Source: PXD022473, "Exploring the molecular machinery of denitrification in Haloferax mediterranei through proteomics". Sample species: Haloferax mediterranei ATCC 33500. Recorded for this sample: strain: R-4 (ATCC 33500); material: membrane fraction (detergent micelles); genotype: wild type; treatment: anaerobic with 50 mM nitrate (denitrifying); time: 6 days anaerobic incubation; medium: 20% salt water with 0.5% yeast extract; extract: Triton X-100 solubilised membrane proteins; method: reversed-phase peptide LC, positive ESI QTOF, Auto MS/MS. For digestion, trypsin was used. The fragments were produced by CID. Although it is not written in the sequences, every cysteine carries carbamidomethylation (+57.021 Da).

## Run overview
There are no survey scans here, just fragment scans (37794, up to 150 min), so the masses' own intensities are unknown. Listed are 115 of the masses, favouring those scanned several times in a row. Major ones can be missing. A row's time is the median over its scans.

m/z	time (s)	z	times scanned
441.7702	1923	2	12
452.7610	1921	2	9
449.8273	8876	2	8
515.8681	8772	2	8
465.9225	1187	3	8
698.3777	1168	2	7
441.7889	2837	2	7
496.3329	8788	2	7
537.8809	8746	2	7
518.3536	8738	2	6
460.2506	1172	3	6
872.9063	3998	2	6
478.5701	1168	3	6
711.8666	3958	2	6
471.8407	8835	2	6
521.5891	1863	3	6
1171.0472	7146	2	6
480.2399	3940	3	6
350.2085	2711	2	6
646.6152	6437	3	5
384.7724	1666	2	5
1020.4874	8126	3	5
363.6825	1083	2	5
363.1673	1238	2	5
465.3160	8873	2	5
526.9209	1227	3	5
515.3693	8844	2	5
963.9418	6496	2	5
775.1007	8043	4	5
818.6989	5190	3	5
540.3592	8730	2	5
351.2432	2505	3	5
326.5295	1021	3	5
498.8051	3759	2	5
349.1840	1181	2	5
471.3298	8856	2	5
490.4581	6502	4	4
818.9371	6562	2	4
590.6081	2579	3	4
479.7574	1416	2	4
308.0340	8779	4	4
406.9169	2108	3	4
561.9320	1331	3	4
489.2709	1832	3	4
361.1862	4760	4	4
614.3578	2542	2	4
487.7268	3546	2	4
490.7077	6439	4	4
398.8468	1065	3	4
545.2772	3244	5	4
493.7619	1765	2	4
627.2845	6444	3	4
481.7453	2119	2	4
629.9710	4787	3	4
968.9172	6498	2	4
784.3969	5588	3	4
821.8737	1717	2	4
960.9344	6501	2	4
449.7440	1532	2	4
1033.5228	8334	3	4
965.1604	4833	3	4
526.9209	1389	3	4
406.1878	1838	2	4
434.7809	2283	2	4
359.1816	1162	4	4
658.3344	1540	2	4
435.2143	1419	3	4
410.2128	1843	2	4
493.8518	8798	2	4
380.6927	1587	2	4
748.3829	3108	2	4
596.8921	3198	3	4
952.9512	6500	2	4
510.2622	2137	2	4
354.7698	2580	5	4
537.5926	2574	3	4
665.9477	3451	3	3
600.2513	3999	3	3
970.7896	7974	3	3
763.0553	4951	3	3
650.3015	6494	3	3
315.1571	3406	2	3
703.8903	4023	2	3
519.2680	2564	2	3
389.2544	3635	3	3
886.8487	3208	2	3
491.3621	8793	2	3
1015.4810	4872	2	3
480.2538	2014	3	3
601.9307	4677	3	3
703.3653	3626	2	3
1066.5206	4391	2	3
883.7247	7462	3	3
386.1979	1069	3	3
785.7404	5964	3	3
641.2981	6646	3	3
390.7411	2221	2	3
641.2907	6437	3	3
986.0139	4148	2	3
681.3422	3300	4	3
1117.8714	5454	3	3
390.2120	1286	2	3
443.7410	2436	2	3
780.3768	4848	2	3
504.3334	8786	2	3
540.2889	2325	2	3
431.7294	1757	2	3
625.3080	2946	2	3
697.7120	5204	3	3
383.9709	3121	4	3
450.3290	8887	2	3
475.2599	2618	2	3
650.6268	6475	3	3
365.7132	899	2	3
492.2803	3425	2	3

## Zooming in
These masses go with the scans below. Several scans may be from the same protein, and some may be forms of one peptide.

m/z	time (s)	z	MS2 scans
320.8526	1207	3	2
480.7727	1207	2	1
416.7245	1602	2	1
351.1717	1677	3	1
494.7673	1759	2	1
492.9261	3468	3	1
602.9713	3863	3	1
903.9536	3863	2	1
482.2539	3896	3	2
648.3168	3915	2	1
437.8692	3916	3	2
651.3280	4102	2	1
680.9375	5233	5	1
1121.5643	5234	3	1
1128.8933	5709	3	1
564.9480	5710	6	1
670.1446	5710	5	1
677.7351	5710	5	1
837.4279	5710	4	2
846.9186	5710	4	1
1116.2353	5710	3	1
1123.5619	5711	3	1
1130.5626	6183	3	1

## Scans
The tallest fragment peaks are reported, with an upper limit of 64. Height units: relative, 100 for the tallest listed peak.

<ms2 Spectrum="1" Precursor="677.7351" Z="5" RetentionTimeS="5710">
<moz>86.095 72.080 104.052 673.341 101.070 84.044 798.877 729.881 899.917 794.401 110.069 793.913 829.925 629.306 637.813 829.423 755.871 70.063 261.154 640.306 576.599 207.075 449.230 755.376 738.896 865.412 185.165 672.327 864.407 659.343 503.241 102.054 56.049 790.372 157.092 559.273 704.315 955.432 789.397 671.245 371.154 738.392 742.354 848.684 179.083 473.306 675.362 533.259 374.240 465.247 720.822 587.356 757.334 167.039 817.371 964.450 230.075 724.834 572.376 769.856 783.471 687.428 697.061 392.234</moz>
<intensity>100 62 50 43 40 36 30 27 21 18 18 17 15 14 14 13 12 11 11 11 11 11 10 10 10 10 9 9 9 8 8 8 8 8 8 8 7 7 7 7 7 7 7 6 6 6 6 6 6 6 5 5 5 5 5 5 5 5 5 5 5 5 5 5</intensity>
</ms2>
Marked peaks:
- Imm-P, 70.063
- Imm-V, 72.080
- Imm-Q-NH3, 84.044
- Imm-L/I, 86.095
- Imm-Q, 101.070
- Imm-M, 104.052
- Imm-H, 110.069
- y2, 261.154
- internal PTGD, 371.154
- y3, 374.240
- b12³⁺, 449.230
- b4, 465.247
- y4, 473.306
- y5, 572.376
- b11-NH3²⁺, 629.306
- b11²⁺, 637.813
- b12²⁺, 673.341
- b13²⁺, 729.881
- b6, 742.354
- y13²⁺, 755.376
- y13²⁺ isotope, 755.871
- y14-NH3²⁺, 790.372
- b14²⁺, 793.913
- y14²⁺, 798.877
- b15²⁺, 829.423
- b15²⁺ isotope, 829.925
- y15²⁺, 864.407
- y16²⁺, 899.917
- y17-NH3²⁺, 955.432
Proposed peptide: IDVHYNPGHIQAIQAMSTEPTGDWLVVLNK with a calcium ion in place of two protons (+37.947 Da); the site is not settled
Confidence: 0.40

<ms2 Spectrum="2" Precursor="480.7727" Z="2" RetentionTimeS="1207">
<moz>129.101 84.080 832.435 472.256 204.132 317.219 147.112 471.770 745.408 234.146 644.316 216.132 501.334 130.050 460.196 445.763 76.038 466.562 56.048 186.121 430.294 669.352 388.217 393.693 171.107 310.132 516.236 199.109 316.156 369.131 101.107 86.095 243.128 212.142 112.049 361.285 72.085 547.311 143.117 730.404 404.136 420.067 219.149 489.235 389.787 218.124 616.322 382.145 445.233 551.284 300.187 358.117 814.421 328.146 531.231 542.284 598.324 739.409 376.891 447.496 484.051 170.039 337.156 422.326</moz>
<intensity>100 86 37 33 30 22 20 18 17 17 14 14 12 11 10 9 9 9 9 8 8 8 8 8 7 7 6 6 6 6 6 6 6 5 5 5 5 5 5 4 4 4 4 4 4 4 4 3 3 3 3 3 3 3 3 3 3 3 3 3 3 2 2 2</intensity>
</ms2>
Marked peaks:
- Imm-K-NH3, 84.080
- Imm-L/I, 86.095
- a1, 101.107
- y1-H2O, 129.101
- y1, 147.112
- y2-H2O, 186.121
- b2-NH3, 199.109
- y2, 204.132
- b2, 216.132
- y3-NH3, 300.187
- y3, 317.219
- b3-NH3, 328.146
- y4, 430.294
- b4, 460.196
- prec-H2O²⁺, 471.770
- prec-NH3²⁺, 472.256
- y5, 501.334
- b5, 531.231
- a6, 616.322
- b6, 644.316
- b7-H2O, 739.409
- y7, 745.408
- b8, 814.421
- y8, 832.435
Proposed peptide: KSEDAILGK
Confidence: 0.99

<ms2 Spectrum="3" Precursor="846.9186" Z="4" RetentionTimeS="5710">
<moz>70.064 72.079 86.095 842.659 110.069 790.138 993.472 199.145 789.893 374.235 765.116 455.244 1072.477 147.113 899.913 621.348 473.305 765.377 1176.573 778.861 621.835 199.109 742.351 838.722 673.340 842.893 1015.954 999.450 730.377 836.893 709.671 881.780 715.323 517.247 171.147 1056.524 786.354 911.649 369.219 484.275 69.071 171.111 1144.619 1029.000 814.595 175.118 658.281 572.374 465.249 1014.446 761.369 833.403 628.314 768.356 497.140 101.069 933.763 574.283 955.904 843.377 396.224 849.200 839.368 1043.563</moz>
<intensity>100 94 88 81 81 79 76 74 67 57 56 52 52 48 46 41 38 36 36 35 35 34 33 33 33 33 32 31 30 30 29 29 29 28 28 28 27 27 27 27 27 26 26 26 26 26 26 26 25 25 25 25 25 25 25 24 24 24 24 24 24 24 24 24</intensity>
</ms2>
Marked peaks:
- Imm-P, 70.064
- Imm-V, 72.079
- Imm-L/I, 86.095
- Imm-H, 110.069
- y1, 147.113
- internal PT-CO, 171.111
- internal PT, 199.109
- internal VV, 199.145
- y3, 374.235
- b4, 465.249
- y4, 473.305
- b9²⁺, 517.247
- y5, 572.374
- y11²⁺, 621.348
- b5, 628.314
- b12²⁺, 673.340
- b19³⁺, 715.323
- b6, 742.351
- y27⁴⁺, 765.116
- y14-H2O²⁺, 789.893
- b23³⁺, 838.722
- prec-NH3⁴⁺, 842.659
- y24³⁺, 881.780
- y16²⁺, 899.913
- b19²⁺, 1072.477
- y10, 1144.619
- y21²⁺, 1176.573
Proposed peptide: IDVHYNPGHIQAIQAMSTEPTGDWLVVLNK with a potassium ion in place of a proton (+37.956 Da); the site is not settled
Confidence: 0.40

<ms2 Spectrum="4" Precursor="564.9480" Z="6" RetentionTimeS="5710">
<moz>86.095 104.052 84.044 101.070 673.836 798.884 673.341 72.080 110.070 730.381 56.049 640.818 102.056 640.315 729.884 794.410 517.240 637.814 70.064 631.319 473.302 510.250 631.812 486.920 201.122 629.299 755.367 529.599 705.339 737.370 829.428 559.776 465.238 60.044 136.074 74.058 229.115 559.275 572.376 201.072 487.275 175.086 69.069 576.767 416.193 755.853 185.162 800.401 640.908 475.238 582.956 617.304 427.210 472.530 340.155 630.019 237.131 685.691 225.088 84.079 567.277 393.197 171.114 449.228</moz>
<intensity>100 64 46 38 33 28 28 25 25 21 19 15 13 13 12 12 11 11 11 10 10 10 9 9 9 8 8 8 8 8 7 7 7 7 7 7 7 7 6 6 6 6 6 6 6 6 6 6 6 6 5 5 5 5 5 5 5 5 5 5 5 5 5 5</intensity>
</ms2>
Marked peaks:
- Imm-S, 60.044
- Imm-P, 70.064
- Imm-V, 72.080
- y1²⁺, 74.058
- Imm-E-H2O, 84.044
- Imm-K-NH3, 84.079
- Imm-L/I, 86.095
- Imm-Q, 101.070
- Imm-M, 104.052
- Imm-H, 110.070
- Imm-Y, 136.074
- a2, 201.122
- b2, 229.115
- b12³⁺, 449.228
- b4, 465.238
- y4, 473.302
- b13³⁺, 486.920
- b9²⁺, 517.240
- b14³⁺, 529.599
- y5, 572.376
- b11-NH3²⁺, 629.299
- y11-H2O²⁺, 631.319
- y11-NH3²⁺, 631.812
- b11²⁺, 637.814
- y11²⁺, 640.315
- y11²⁺ isotope, 640.818
- b12²⁺, 673.341
- b12²⁺ isotope, 673.836
- b13²⁺, 729.884
- b13²⁺ isotope, 730.381
- y13²⁺, 755.367
- y14²⁺, 798.884
- b15²⁺, 829.428
Proposed peptide: IDVHYNPGHIQAIQAMSTEPTGDWLVVLNK + a potassium ion in place of a proton (+37.956 Da) (site open)
Confidence: 0.40

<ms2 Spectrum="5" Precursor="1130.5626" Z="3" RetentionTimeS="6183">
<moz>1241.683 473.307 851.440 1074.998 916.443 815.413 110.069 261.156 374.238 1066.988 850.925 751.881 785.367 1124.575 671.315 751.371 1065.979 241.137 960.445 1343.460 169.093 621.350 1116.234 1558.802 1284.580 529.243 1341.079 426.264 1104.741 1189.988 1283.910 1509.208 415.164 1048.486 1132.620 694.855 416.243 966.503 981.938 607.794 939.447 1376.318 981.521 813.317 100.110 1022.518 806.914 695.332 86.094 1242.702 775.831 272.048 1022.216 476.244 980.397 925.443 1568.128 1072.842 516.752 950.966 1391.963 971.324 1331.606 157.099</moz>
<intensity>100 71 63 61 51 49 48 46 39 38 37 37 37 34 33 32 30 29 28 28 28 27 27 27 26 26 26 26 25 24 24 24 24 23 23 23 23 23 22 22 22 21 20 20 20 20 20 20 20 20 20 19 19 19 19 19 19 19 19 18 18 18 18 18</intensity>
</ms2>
Marked peaks: no ion series assigned
Proposed peptide: none found

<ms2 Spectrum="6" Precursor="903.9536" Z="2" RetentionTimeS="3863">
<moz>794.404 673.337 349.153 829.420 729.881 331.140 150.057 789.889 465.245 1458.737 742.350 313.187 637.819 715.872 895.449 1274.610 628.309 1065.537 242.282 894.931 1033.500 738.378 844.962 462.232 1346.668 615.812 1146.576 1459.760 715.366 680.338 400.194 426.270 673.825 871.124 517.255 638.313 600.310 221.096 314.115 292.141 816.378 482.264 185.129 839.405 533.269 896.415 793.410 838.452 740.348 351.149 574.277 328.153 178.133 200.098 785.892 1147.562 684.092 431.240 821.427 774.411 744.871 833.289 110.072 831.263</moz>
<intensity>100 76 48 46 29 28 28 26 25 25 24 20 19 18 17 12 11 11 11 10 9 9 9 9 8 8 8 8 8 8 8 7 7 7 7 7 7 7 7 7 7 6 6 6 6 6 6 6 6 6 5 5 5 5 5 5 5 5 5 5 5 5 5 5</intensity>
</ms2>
Marked peaks:
- Imm-H, 110.072
- y1, 150.057
- internal AI, 185.129
- y2, 221.096
- internal PGH, 292.141
- internal IQA, 313.187
- y3-H2O, 331.140
- y3, 349.153
- internal VHY, 400.194
- internal IQAI, 426.270
- y4, 462.232
- b4, 465.245
- b9²⁺, 517.255
- y5, 533.269
- a5, 600.310
- b5, 628.309
- b11²⁺, 637.819
- b12²⁺, 673.337
- b13²⁺, 729.881
- y13²⁺, 740.348
- b6, 742.350
- y7, 774.411
- y14²⁺, 789.889
- b15²⁺, 829.420
- b7, 839.405
- prec-H2O²⁺, 894.931
- prec-NH3²⁺, 895.449
- b8, 896.415
- b9, 1033.500
- y10, 1065.537
- b10, 1146.576
- b11, 1274.610
- b13, 1458.737
Proposed peptide: IDVHYNPGHIQAIQAM
Confidence: 0.99

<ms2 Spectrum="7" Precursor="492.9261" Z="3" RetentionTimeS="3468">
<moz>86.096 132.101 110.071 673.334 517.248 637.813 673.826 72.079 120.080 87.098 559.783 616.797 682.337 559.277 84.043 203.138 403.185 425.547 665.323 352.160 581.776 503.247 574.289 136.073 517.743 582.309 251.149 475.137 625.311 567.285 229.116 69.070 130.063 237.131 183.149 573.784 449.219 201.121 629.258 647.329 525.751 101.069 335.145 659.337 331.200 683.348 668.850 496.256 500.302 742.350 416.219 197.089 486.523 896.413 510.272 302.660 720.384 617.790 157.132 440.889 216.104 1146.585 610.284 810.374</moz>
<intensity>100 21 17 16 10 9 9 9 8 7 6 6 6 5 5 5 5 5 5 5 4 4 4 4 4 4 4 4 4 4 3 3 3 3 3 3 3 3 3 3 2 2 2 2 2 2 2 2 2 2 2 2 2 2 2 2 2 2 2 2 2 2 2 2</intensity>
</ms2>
Against scan 6, this peptide measures about 330.14 Da lighter. The peaks in common include scan 6's b6, b8, b9²⁺, b11²⁺ and b12²⁺. Moved by the same mass: scan 6's y5 to 203.138 (y2 here).
Marked peaks:
- Imm-V, 72.079
- Imm-Q-NH3, 84.043
- Imm-L/I, 86.096
- Imm-L/I isotope, 87.098
- Imm-Q, 101.069
- Imm-H, 110.071
- y1, 132.101
- Imm-Y, 136.073
- a2, 201.121
- y2, 203.138
- b2, 229.116
- internal HI, 251.149
- y3, 331.200
- internal DVH, 352.160
- b9²⁺, 517.248
- b10²⁺, 573.784
- b11²⁺, 637.813
- b12²⁺, 673.334
- y12-NH3²⁺, 673.826
- y12²⁺, 682.337
- b6, 742.350
- b8, 896.413
Proposed peptide: IDVHYNPGHIQAI
Confidence: 0.99

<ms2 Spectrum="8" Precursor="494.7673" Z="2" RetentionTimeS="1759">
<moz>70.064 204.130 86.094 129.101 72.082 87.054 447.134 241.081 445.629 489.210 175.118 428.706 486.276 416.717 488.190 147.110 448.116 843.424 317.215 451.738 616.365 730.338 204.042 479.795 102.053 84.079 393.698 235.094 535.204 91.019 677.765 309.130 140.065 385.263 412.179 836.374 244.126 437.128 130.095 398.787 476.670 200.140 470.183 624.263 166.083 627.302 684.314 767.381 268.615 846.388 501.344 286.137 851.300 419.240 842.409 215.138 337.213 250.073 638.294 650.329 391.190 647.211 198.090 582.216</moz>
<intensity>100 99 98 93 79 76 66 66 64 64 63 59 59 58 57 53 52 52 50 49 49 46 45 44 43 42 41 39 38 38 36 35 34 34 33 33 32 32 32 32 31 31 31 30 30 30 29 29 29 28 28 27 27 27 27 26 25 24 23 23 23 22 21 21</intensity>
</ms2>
Against scan 2, this peptide measures about 27.99 Da heavier. The peaks in common include scan 2's y1, y2, y3 and y5. Moved by the same mass: that scan's b2 to 244.126, b4 to 488.190, b8 to 842.409.
Marked peaks:
- Imm-K-NH3, 84.079
- Imm-L/I, 86.094
- Imm-E, 102.053
- a1, 129.101
- y1, 147.110
- y2, 204.130
- b2, 244.126
- y3, 317.215
- y8²⁺, 416.717
- b4-H2O, 470.183
- b4, 488.190
- y5, 501.344
- y6, 616.365
- b7-H2O, 767.381
- b8, 842.409
Proposed peptide: K(+27.99)SEDAILGK
Confidence: 0.50
Also possible: KS(+27.99)EDAILGK (0.20); (+27.99)-KSEDAILGK (0.20)
The site of the modification is ambiguous.

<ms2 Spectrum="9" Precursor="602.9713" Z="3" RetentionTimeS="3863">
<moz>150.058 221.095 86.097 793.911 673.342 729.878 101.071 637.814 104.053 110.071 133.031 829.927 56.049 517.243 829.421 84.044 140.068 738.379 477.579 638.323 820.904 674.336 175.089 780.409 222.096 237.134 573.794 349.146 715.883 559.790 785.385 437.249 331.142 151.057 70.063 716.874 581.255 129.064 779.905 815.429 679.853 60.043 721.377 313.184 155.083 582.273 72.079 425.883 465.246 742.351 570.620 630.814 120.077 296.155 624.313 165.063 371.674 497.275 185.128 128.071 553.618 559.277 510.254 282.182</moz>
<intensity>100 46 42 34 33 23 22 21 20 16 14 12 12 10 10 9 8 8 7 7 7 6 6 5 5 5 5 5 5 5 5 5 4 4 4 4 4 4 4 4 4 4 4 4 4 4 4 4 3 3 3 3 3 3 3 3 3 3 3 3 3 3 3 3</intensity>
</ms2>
Same neutral mass as scan 6, at another charge and at about the same time. Recurring here: that scan's b6, b9²⁺, b11²⁺, b12²⁺, b13²⁺, b15²⁺, y1 and y2.
Marked peaks:
- Imm-P, 70.063
- Imm-V, 72.079
- Imm-Q-NH3, 84.044
- Imm-L/I, 86.097
- Imm-Q, 101.071
- Imm-M, 104.053
- Imm-H, 110.071
- y1, 150.058
- internal PG, 155.083
- internal AI, 185.128
- y2, 221.095
- internal VH, 237.134
- internal IQA, 313.184
- y3-H2O, 331.142
- b6²⁺, 371.674
- a4, 437.249
- b4, 465.246
- b9²⁺, 517.243
- b10²⁺, 573.794
- b11²⁺, 637.814
- b12²⁺, 673.342
- b13-NH3²⁺, 721.377
- b13²⁺, 729.878
- b6, 742.351
- b14-NH3²⁺, 785.385
- b14²⁺, 793.911
- b15-NH3²⁺, 820.904
- b15²⁺, 829.421
- b15²⁺ isotope, 829.927
Proposed peptide: IDVHYNPGHIQAIQAM
Confidence: 0.99

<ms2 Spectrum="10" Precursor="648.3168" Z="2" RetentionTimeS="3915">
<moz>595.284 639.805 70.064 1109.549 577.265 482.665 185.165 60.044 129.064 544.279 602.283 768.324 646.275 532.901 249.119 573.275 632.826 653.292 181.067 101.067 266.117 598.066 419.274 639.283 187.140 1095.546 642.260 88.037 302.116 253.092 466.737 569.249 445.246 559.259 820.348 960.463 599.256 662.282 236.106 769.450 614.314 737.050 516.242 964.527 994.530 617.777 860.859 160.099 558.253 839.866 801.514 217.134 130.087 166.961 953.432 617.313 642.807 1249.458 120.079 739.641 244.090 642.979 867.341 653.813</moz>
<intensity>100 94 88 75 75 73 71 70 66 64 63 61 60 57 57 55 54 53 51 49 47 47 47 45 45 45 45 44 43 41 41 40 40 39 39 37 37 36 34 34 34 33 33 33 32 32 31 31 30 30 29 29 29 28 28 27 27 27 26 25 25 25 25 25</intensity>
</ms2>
Marked peaks: no ion series assigned
Proposed peptide: no peptide assigned

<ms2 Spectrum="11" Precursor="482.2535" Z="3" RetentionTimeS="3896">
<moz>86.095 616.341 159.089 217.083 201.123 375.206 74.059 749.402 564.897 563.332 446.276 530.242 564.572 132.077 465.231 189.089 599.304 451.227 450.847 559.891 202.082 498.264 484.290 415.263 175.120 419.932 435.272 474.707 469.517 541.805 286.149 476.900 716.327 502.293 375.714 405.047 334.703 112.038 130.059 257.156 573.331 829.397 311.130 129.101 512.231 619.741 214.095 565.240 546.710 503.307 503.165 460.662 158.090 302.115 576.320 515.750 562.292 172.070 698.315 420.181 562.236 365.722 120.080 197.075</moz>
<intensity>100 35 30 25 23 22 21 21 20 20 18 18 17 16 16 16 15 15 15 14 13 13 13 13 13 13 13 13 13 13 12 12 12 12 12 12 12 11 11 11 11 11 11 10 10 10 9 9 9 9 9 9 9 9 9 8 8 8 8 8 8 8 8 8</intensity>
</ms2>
Marked peaks:
- y1²⁺, 74.059
- Imm-L/I, 86.095
- y1-H2O, 129.101
- Imm-W, 159.089
- b2, 302.115
- y3, 415.263
- y4-H2O, 484.290
- y4, 502.293
- y5-NH3, 599.304
- y5, 616.341
- b6-H2O, 698.315
- b6, 716.327
- b7, 829.397
Proposed peptide: WDIETAINSPK(+43.01)K
Confidence: 0.75
Also possible: WDIETAINSPKK(+43.01) (0.15)
The site of the modification is ambiguous.

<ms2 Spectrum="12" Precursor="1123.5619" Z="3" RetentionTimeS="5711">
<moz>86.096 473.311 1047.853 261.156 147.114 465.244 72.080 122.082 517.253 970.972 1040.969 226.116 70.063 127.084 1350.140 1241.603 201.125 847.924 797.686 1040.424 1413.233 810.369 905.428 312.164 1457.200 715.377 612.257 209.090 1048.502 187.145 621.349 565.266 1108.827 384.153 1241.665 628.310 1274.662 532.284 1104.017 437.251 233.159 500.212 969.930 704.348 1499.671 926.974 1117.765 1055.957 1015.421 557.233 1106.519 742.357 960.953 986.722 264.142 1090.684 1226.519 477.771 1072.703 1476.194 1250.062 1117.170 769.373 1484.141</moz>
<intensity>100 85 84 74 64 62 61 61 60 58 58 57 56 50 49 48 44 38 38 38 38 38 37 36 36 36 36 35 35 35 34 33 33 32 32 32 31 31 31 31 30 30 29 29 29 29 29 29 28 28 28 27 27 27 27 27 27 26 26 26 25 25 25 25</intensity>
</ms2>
Marked peaks:
- Imm-P, 70.063
- Imm-V, 72.080
- Imm-L/I, 86.096
- y1, 147.114
- a2, 201.125
- y2, 261.156
- a4, 437.251
- b4, 465.244
- y4, 473.311
- b9²⁺, 517.253
- internal PTGDW, 557.233
- b10-NH3²⁺, 565.266
- y11²⁺, 621.349
- b5, 628.310
- b6, 742.357
- b20-H2O²⁺, 1104.017
Proposed peptide: IDVHYNPGHIQAIQAMSTEPTGDWLVVLNK, carrying a sodium ion in place of a proton (+21.982 Da) at an undetermined site
Confidence: 0.40

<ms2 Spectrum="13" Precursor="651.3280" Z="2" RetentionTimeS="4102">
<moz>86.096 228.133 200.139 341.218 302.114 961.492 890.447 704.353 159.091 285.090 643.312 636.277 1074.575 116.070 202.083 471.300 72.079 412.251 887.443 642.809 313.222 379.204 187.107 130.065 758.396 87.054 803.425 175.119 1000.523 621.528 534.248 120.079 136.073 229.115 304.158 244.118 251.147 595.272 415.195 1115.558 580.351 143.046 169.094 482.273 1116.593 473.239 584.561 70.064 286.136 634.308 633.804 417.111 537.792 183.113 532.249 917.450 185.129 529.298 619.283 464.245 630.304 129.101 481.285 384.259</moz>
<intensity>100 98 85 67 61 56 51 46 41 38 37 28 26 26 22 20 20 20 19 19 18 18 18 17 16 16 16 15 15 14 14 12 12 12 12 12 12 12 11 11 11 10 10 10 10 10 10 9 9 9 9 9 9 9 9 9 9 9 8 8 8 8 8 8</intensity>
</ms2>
Marked peaks:
- Imm-P, 70.064
- Imm-L/I, 86.096
- Imm-N, 87.054
- y1-H2O, 129.101
- Imm-W, 159.091
- b2, 302.114
- b3, 415.195
- y4, 473.239
- prec-NH3²⁺, 642.809
- y7, 758.396
- y8, 887.443
- y9, 1000.523
- y10, 1115.558
Proposed peptide: WDIETAINS(+27.99)PK
Confidence: 0.50

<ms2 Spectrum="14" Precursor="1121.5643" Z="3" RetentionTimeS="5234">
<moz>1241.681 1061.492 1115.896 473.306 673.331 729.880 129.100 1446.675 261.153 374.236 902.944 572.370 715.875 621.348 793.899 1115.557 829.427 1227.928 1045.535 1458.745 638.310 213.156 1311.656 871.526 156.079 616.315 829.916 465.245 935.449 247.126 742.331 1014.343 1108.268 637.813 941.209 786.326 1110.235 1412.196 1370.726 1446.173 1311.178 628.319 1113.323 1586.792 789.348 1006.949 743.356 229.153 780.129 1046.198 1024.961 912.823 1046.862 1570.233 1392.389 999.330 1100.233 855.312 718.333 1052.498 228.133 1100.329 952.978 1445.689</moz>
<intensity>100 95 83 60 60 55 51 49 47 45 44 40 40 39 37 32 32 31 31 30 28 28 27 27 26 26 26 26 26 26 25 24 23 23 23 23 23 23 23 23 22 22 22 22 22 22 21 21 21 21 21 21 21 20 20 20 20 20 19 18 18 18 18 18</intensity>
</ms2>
Against scan 6, the neutral mass is about 1555.78 Da heavier. The peaks in common include scan 6's b4, b5, b11²⁺, b12²⁺, b13, b13²⁺ and b15²⁺.
Marked peaks:
- internal LN, 228.133
- y2, 261.153
- y3, 374.236
- b4, 465.245
- y4, 473.306
- y5, 572.370
- y11²⁺, 621.348
- b5, 628.319
- b11²⁺, 637.813
- b11²⁺ isotope, 638.310
- b12²⁺, 673.331
- b13²⁺, 729.880
- b14²⁺, 793.899
- b15²⁺, 829.427
- y7, 871.526
- b16²⁺, 902.944
- y17²⁺, 952.978
- b19-H2O²⁺, 1052.498
- b19²⁺, 1061.492
- prec-CH4SO³⁺, 1100.233
- prec-H2O³⁺, 1115.557
- prec-NH3³⁺, 1115.896
- y11, 1241.681
- y24²⁺, 1311.178
- y12, 1370.726
- b26²⁺, 1445.689
- b13, 1458.745
- b14, 1586.792
Proposed peptide: IDVHYNPGHIQAIQAM(+15.99)STEPTGDWLVVLNK
Confidence: 0.99

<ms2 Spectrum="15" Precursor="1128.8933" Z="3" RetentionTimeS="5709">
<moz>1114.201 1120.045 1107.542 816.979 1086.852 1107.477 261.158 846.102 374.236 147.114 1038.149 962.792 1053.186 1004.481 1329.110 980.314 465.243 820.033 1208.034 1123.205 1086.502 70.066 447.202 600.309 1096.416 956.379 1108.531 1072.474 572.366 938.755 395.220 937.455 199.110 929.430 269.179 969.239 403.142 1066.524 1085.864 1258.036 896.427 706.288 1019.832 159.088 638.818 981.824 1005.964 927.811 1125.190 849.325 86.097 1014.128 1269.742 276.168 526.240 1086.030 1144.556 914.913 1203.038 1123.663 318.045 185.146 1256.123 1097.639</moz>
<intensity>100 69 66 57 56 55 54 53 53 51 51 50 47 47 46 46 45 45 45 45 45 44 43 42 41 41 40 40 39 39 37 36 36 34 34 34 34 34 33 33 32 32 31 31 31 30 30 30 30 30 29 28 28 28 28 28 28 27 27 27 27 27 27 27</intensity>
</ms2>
Marked peaks:
- Imm-P, 70.066
- Imm-L/I, 86.097
- y1, 147.114
- Imm-W, 159.088
- y2, 261.158
- y3, 374.236
- b4, 465.243
- y5, 572.366
- b8, 896.427
- b17-H2O²⁺, 937.455
- y27³⁺, 1019.832
- b19²⁺, 1072.474
- y20²⁺, 1120.045
- prec-NH3³⁺, 1123.205
Proposed peptide: IDVHYNPGHIQAIQAM(+15.99)STEPTGDWLVVLNK with a sodium ion in place of a proton (+21.982 Da); the site is not settled
Confidence: 0.30

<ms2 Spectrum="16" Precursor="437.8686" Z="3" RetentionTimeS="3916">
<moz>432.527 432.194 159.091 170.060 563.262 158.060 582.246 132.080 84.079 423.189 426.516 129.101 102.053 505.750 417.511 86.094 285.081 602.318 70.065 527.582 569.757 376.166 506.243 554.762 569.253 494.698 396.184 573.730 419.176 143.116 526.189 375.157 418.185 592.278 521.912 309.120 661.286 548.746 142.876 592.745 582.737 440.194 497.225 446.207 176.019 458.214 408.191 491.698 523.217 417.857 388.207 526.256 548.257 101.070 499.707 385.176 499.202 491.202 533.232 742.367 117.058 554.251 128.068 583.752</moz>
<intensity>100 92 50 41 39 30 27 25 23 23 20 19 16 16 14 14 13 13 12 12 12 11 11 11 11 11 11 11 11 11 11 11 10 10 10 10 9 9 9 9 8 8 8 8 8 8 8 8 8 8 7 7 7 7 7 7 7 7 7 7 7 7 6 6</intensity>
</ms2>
Marked peaks: no ion series assigned
Proposed peptide: not identified

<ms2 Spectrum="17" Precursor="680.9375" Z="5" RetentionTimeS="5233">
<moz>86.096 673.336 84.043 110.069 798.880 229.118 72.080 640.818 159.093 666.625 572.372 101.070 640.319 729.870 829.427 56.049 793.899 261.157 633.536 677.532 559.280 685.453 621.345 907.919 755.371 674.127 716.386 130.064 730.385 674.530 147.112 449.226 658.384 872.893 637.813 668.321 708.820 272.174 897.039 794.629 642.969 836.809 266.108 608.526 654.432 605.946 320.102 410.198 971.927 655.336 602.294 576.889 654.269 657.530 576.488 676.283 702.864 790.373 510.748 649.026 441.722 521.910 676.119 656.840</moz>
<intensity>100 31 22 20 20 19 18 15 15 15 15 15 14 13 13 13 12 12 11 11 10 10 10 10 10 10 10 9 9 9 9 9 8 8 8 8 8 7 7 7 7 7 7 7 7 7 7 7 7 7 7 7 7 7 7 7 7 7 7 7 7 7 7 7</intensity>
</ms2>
Marked peaks:
- Imm-V, 72.080
- Imm-E-H2O, 84.043
- Imm-L/I, 86.096
- Imm-Q, 101.070
- Imm-H, 110.069
- y1, 147.112
- Imm-W, 159.093
- b2, 229.118
- y2, 261.157
- b12³⁺, 449.226
- y5, 572.372
- b16³⁺, 602.294
- b11²⁺, 637.813
- y11²⁺, 640.319
- y11²⁺ isotope, 640.818
- b12²⁺, 673.336
- prec-NH3⁵⁺, 677.532
- y6, 685.453
- b13²⁺, 729.870
- y13²⁺, 755.371
- y14-NH3²⁺, 790.373
- b14²⁺, 793.899
- y14²⁺, 798.880
- b15²⁺, 829.427
- y16²⁺, 907.919
Proposed peptide: IDVHYNPGHIQAIQAM(+15.99)STEPTGDWLVVLNK and a potassium ion in place of a proton (+37.956 Da), position not fixed by the fragments
Confidence: 0.40

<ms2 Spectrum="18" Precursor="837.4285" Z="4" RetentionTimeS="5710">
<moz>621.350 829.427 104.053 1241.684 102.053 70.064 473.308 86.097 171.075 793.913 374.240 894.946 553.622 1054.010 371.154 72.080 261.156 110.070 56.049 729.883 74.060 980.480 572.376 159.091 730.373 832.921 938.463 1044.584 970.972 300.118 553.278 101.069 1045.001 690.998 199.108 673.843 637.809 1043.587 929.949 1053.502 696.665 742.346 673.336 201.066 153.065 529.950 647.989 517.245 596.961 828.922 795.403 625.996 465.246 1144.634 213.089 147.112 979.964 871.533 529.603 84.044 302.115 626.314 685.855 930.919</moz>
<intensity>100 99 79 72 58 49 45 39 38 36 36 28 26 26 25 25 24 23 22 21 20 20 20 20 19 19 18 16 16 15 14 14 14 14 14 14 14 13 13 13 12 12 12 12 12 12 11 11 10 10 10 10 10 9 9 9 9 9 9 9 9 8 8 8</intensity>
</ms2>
Relative to scan 14, the neutral mass is about 15.99 Da lighter. Recurring here: scan 14's b15²⁺, y2, y3, y4, y5, y7, y11 and y11²⁺. Shifted by that mass, divided by the ion's charge: scan 14's b16²⁺ to 894.946, b19²⁺ to 1053.502.
Marked peaks:
- Imm-P, 70.064
- Imm-V, 72.080
- y1²⁺, 74.060
- Imm-E-H2O, 84.044
- Imm-L/I, 86.097
- Imm-E, 102.053
- Imm-M, 104.053
- Imm-H, 110.070
- y1, 147.112
- Imm-W, 159.091
- internal PT, 199.108
- y2, 261.156
- internal DW, 302.115
- internal PTGD, 371.154
- y3, 374.240
- b4, 465.246
- y4, 473.308
- b9²⁺, 517.245
- b14³⁺, 529.603
- b15³⁺, 553.278
- y5, 572.376
- b16³⁺, 596.961
- y11²⁺, 621.350
- b11²⁺, 637.809
- b12²⁺, 673.336
- b12²⁺ isotope, 673.843
- b13²⁺, 729.883
- b6, 742.346
- b14²⁺, 793.913
- b15²⁺, 829.427
- prec-H2O⁴⁺, 832.921
- y7, 871.533
- b16²⁺, 894.946
- b17-NH3²⁺, 929.949
- b17²⁺, 938.463
- b18-H2O²⁺, 979.964
- b18-NH3²⁺, 980.480
- y9, 1043.587
- y9 isotope, 1044.584
- b19-NH3²⁺, 1045.001
- b19²⁺, 1053.502
- b19²⁺ isotope, 1054.010
- y10, 1144.634
- y11, 1241.684
Proposed peptide: IDVHYNPGHIQAIQAMSTEPTGDWLVVLNK
Confidence: 0.99

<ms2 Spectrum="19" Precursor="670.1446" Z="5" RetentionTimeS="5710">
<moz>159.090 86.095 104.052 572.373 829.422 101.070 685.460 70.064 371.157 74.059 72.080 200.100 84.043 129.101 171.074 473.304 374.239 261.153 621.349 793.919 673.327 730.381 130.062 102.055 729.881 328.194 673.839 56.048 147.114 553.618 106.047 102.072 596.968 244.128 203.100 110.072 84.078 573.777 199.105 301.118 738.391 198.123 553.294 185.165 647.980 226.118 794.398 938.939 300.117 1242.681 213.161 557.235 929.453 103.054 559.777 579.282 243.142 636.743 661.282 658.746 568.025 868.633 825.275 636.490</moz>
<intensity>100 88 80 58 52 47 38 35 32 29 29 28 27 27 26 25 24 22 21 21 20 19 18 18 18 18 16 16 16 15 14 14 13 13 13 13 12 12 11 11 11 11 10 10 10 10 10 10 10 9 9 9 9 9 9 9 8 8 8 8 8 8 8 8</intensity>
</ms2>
Same neutral mass as scan 18, at another charge and at about the same time. Recurring here: that scan's b16³⁺, y1, y1²⁺, y2, y3, y4, y5 and y11²⁺.
Marked peaks:
- Imm-P, 70.064
- Imm-V, 72.080
- y1²⁺, 74.059
- Imm-E-H2O, 84.043
- Imm-L/I, 86.095
- Imm-Q, 101.070
- Imm-E, 102.055
- Imm-M, 104.052
- Imm-H, 110.072
- y1-H2O, 129.101
- y1, 147.114
- Imm-W, 159.090
- internal LV-CO, 185.165
- internal PT, 199.105
- internal LV, 213.161
- y2-NH3, 244.128
- y2, 261.153
- internal PTGD, 371.157
- y3, 374.239
- y4, 473.304
- b15³⁺, 553.294
- internal PTGDW, 557.235
- y5, 572.373
- b10²⁺, 573.777
- b16³⁺, 596.968
- y11²⁺, 621.349
- b12²⁺, 673.327
- y6, 685.460
- b13²⁺, 729.881
- b13²⁺ isotope, 730.381
- b14²⁺, 793.919
- b15²⁺, 829.422
- b17-H2O²⁺, 929.453
Proposed peptide: IDVHYNPGHIQAIQAMSTEPTGDWLVVLNK
Confidence: 0.90

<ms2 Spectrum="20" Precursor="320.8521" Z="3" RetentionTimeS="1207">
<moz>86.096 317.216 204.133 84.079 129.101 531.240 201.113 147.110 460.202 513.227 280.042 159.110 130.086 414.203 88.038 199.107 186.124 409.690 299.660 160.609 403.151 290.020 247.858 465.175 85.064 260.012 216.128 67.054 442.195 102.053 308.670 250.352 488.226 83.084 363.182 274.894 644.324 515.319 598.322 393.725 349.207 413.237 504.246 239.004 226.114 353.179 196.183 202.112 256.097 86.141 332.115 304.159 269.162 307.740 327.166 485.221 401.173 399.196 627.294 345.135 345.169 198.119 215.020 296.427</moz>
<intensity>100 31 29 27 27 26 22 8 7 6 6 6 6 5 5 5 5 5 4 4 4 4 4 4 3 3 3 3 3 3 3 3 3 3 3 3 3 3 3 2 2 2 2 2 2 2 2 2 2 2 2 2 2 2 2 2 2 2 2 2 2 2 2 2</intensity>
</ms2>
Same neutral mass as scan 2, at another charge and at about the same time. Shared peaks include that scan's b4, b5, b6, y1, y2 and y3.
Marked peaks:
- Imm-K-NH3, 84.079
- Imm-L/I, 86.096
- Imm-D, 88.038
- Imm-E, 102.053
- y1-H2O, 129.101
- y1-NH3, 130.086
- y1, 147.110
- y2-H2O, 186.124
- b2-NH3, 199.107
- y2, 204.133
- y3, 317.216
- b3-H2O, 327.166
- internal DAIL, 413.237
- b4-H2O, 442.195
- b4, 460.202
- b5-H2O, 513.227
- b5, 531.240
- b6-NH3, 627.294
- b6, 644.324
Proposed peptide: KSEDAILGK
Confidence: 0.99

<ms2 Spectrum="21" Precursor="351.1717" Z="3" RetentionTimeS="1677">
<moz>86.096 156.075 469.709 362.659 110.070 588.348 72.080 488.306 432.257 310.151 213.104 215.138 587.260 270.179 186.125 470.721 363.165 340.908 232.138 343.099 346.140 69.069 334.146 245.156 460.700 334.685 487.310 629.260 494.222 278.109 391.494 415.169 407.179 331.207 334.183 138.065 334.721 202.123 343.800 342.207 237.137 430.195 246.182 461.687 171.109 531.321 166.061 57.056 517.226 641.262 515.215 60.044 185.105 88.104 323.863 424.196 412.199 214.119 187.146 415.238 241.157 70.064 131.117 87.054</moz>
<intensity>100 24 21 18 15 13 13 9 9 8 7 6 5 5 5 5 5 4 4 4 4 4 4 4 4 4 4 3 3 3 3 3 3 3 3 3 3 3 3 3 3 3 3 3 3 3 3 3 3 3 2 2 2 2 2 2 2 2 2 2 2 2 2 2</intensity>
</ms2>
Marked peaks:
- Imm-P, 70.064
- Imm-V, 72.080
- Imm-L/I, 86.096
- Imm-N, 87.054
- Imm-H, 110.070
- y1-H2O, 138.065
- y1, 156.075
- internal VH, 237.137
- y3, 310.151
- y6²⁺, 362.659
- b6-NH3²⁺, 363.165
- y7²⁺, 412.199
- internal HYN, 415.169
- y4, 424.196
- y8-H2O²⁺, 460.700
- y8²⁺, 469.709
- y5, 587.260
Proposed peptide: IDVHYNPGH
Confidence: 0.99

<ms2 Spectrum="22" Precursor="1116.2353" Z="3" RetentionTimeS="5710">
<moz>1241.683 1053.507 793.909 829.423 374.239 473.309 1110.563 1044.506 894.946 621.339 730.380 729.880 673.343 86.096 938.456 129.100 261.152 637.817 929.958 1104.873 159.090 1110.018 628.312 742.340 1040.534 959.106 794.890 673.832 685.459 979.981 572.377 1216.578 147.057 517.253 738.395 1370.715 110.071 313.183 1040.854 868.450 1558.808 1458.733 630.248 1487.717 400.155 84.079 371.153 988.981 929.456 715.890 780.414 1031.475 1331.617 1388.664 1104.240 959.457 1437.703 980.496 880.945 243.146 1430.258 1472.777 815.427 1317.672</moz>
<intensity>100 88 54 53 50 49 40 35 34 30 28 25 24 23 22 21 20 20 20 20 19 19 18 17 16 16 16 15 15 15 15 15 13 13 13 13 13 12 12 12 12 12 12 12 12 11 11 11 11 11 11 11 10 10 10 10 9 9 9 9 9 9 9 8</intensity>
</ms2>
Same neutral mass as scan 18, at another charge and at about the same time. The peaks in common include scan 18's b17²⁺, b19²⁺, y2, y3, y4, y5, y11 and y11²⁺.
Marked peaks:
- Imm-K-NH3, 84.079
- Imm-L/I, 86.096
- Imm-H, 110.071
- y1-H2O, 129.100
- Imm-W, 159.090
- y2-H2O, 243.146
- y2, 261.152
- internal PTGD, 371.153
- y3, 374.239
- y4, 473.309
- b9²⁺, 517.253
- y5, 572.377
- y11²⁺, 621.339
- b5, 628.312
- b11²⁺, 637.817
- b12²⁺, 673.343
- y6, 685.459
- b13²⁺, 729.880
- b13²⁺ isotope, 730.380
- b6, 742.340
- b14²⁺, 793.909
- b15²⁺, 829.423
- y16²⁺, 880.945
- b16²⁺, 894.946
- b17-H2O²⁺, 929.456
- b17-NH3²⁺, 929.958
- b17²⁺, 938.456
- b18-H2O²⁺, 979.981
- b18²⁺, 988.981
- b19-H2O²⁺, 1044.506
- b19²⁺, 1053.507
- prec-NH3³⁺, 1110.563
- y11, 1241.683
- b24²⁺, 1331.617
- y12, 1370.715
- b26²⁺, 1437.703
- b13, 1458.733
- y14, 1558.808
Proposed peptide: IDVHYNPGHIQAIQAMSTEPTGDWLVVLNK
Confidence: 0.99

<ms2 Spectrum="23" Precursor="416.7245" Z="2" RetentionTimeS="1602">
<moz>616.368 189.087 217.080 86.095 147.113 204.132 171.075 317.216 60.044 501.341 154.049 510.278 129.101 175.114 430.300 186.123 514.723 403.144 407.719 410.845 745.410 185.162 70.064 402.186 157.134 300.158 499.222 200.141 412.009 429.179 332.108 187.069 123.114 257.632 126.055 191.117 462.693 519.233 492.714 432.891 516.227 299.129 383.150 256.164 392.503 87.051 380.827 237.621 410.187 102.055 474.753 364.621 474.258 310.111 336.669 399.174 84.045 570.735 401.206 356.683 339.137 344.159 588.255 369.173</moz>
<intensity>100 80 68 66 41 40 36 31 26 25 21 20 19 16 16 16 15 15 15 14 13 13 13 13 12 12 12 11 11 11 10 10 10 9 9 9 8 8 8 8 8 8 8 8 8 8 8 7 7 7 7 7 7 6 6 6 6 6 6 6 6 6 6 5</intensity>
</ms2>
Against scan 2, the neutral mass is about 128.10 Da lighter. The peaks in common include that scan's y1, y2, y3, y4, y5 and y7. Moved by the same mass: scan 2's b4 to 332.108 (b3 here), b5 to 403.144 (b4 here), b6 to 516.227 (b5 here).
Marked peaks:
- a1, 60.044
- Imm-E-H2O, 84.045
- Imm-L/I, 86.095
- Imm-E, 102.055
- y1-H2O, 129.101
- y1, 147.113
- y2-H2O, 186.123
- internal DA, 187.069
- a2, 189.087
- y2, 204.132
- b2, 217.080
- y3, 317.216
- b3, 332.108
- b4, 403.144
- prec-H2O²⁺, 407.719
- y4, 430.300
- y5, 501.341
- b5, 516.227
- y6, 616.368
- y7, 745.410
Proposed peptide: SEDAILGK
Confidence: 0.99

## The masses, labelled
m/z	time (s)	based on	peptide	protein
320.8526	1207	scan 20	KSEDAILGK	nosZ
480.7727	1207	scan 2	KSEDAILGK	nosZ
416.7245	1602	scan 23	SEDAILGK	nosZ
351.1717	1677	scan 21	IDVHYNPGH	nosZ
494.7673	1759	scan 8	K(+27.99)SEDAILGK (site uncertain)	nosZ
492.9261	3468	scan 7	IDVHYNPGHIQAI	nosZ
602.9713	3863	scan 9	IDVHYNPGHIQAIQAM	nosZ
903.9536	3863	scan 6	IDVHYNPGHIQAIQAM	nosZ
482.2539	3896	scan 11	WDIETAINSPK(+43.01)K (site uncertain)	nosZ
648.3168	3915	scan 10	unassigned	-
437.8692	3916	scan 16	unassigned	-
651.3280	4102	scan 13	WDIETAINS(+27.99)PK (only a guess)	nosZ, if the peptide is right
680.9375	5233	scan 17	IDVHYNPGHIQAIQAM(+15.99)STEPTGDWLVVLNK with a potassium ion in place of a proton (+37.956 Da) (unlocalised) (only a guess)	nosZ, if the peptide is right
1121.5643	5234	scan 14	IDVHYNPGHIQAIQAM(+15.99)STEPTGDWLVVLNK	nosZ
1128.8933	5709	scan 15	IDVHYNPGHIQAIQAM(+15.99)STEPTGDWLVVLNK with a sodium ion in place of a proton (+21.982 Da); the site is not settled (only a guess)	nosZ, if the peptide is right
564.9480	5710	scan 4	IDVHYNPGHIQAIQAMSTEPTGDWLVVLNK plus a potassium ion in place of a proton (+37.956 Da), site not determined (only a guess)	nosZ, if the peptide is right
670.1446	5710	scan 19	IDVHYNPGHIQAIQAMSTEPTGDWLVVLNK	nosZ
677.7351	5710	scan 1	IDVHYNPGHIQAIQAMSTEPTGDWLVVLNK, carrying a calcium ion in place of two protons (+37.947 Da) at an undetermined site (only a guess)	nosZ, if the peptide is right
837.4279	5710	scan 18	IDVHYNPGHIQAIQAMSTEPTGDWLVVLNK	nosZ
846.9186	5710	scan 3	IDVHYNPGHIQAIQAMSTEPTGDWLVVLNK with a potassium ion in place of a proton (+37.956 Da); the site is not settled (only a guess)	nosZ, if the peptide is right
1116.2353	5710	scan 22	IDVHYNPGHIQAIQAMSTEPTGDWLVVLNK	nosZ
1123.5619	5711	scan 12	IDVHYNPGHIQAIQAMSTEPTGDWLVVLNK + a sodium ion in place of a proton (+21.982 Da) (site open) (only a guess)	nosZ, if the peptide is right
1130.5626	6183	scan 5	unassigned	-

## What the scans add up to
- Scans 2, 6, 7, 8, 9, 11, 14, 18, 19, 20, 21, 22 and 23: 7 peptides of Nitrous-oxide reductase (nosZ, I3R9L6). These scans cover residues 437-486 of its 670 residues. Scans 1, 3, 4, 12, 13, 15 and 17 may belong here too.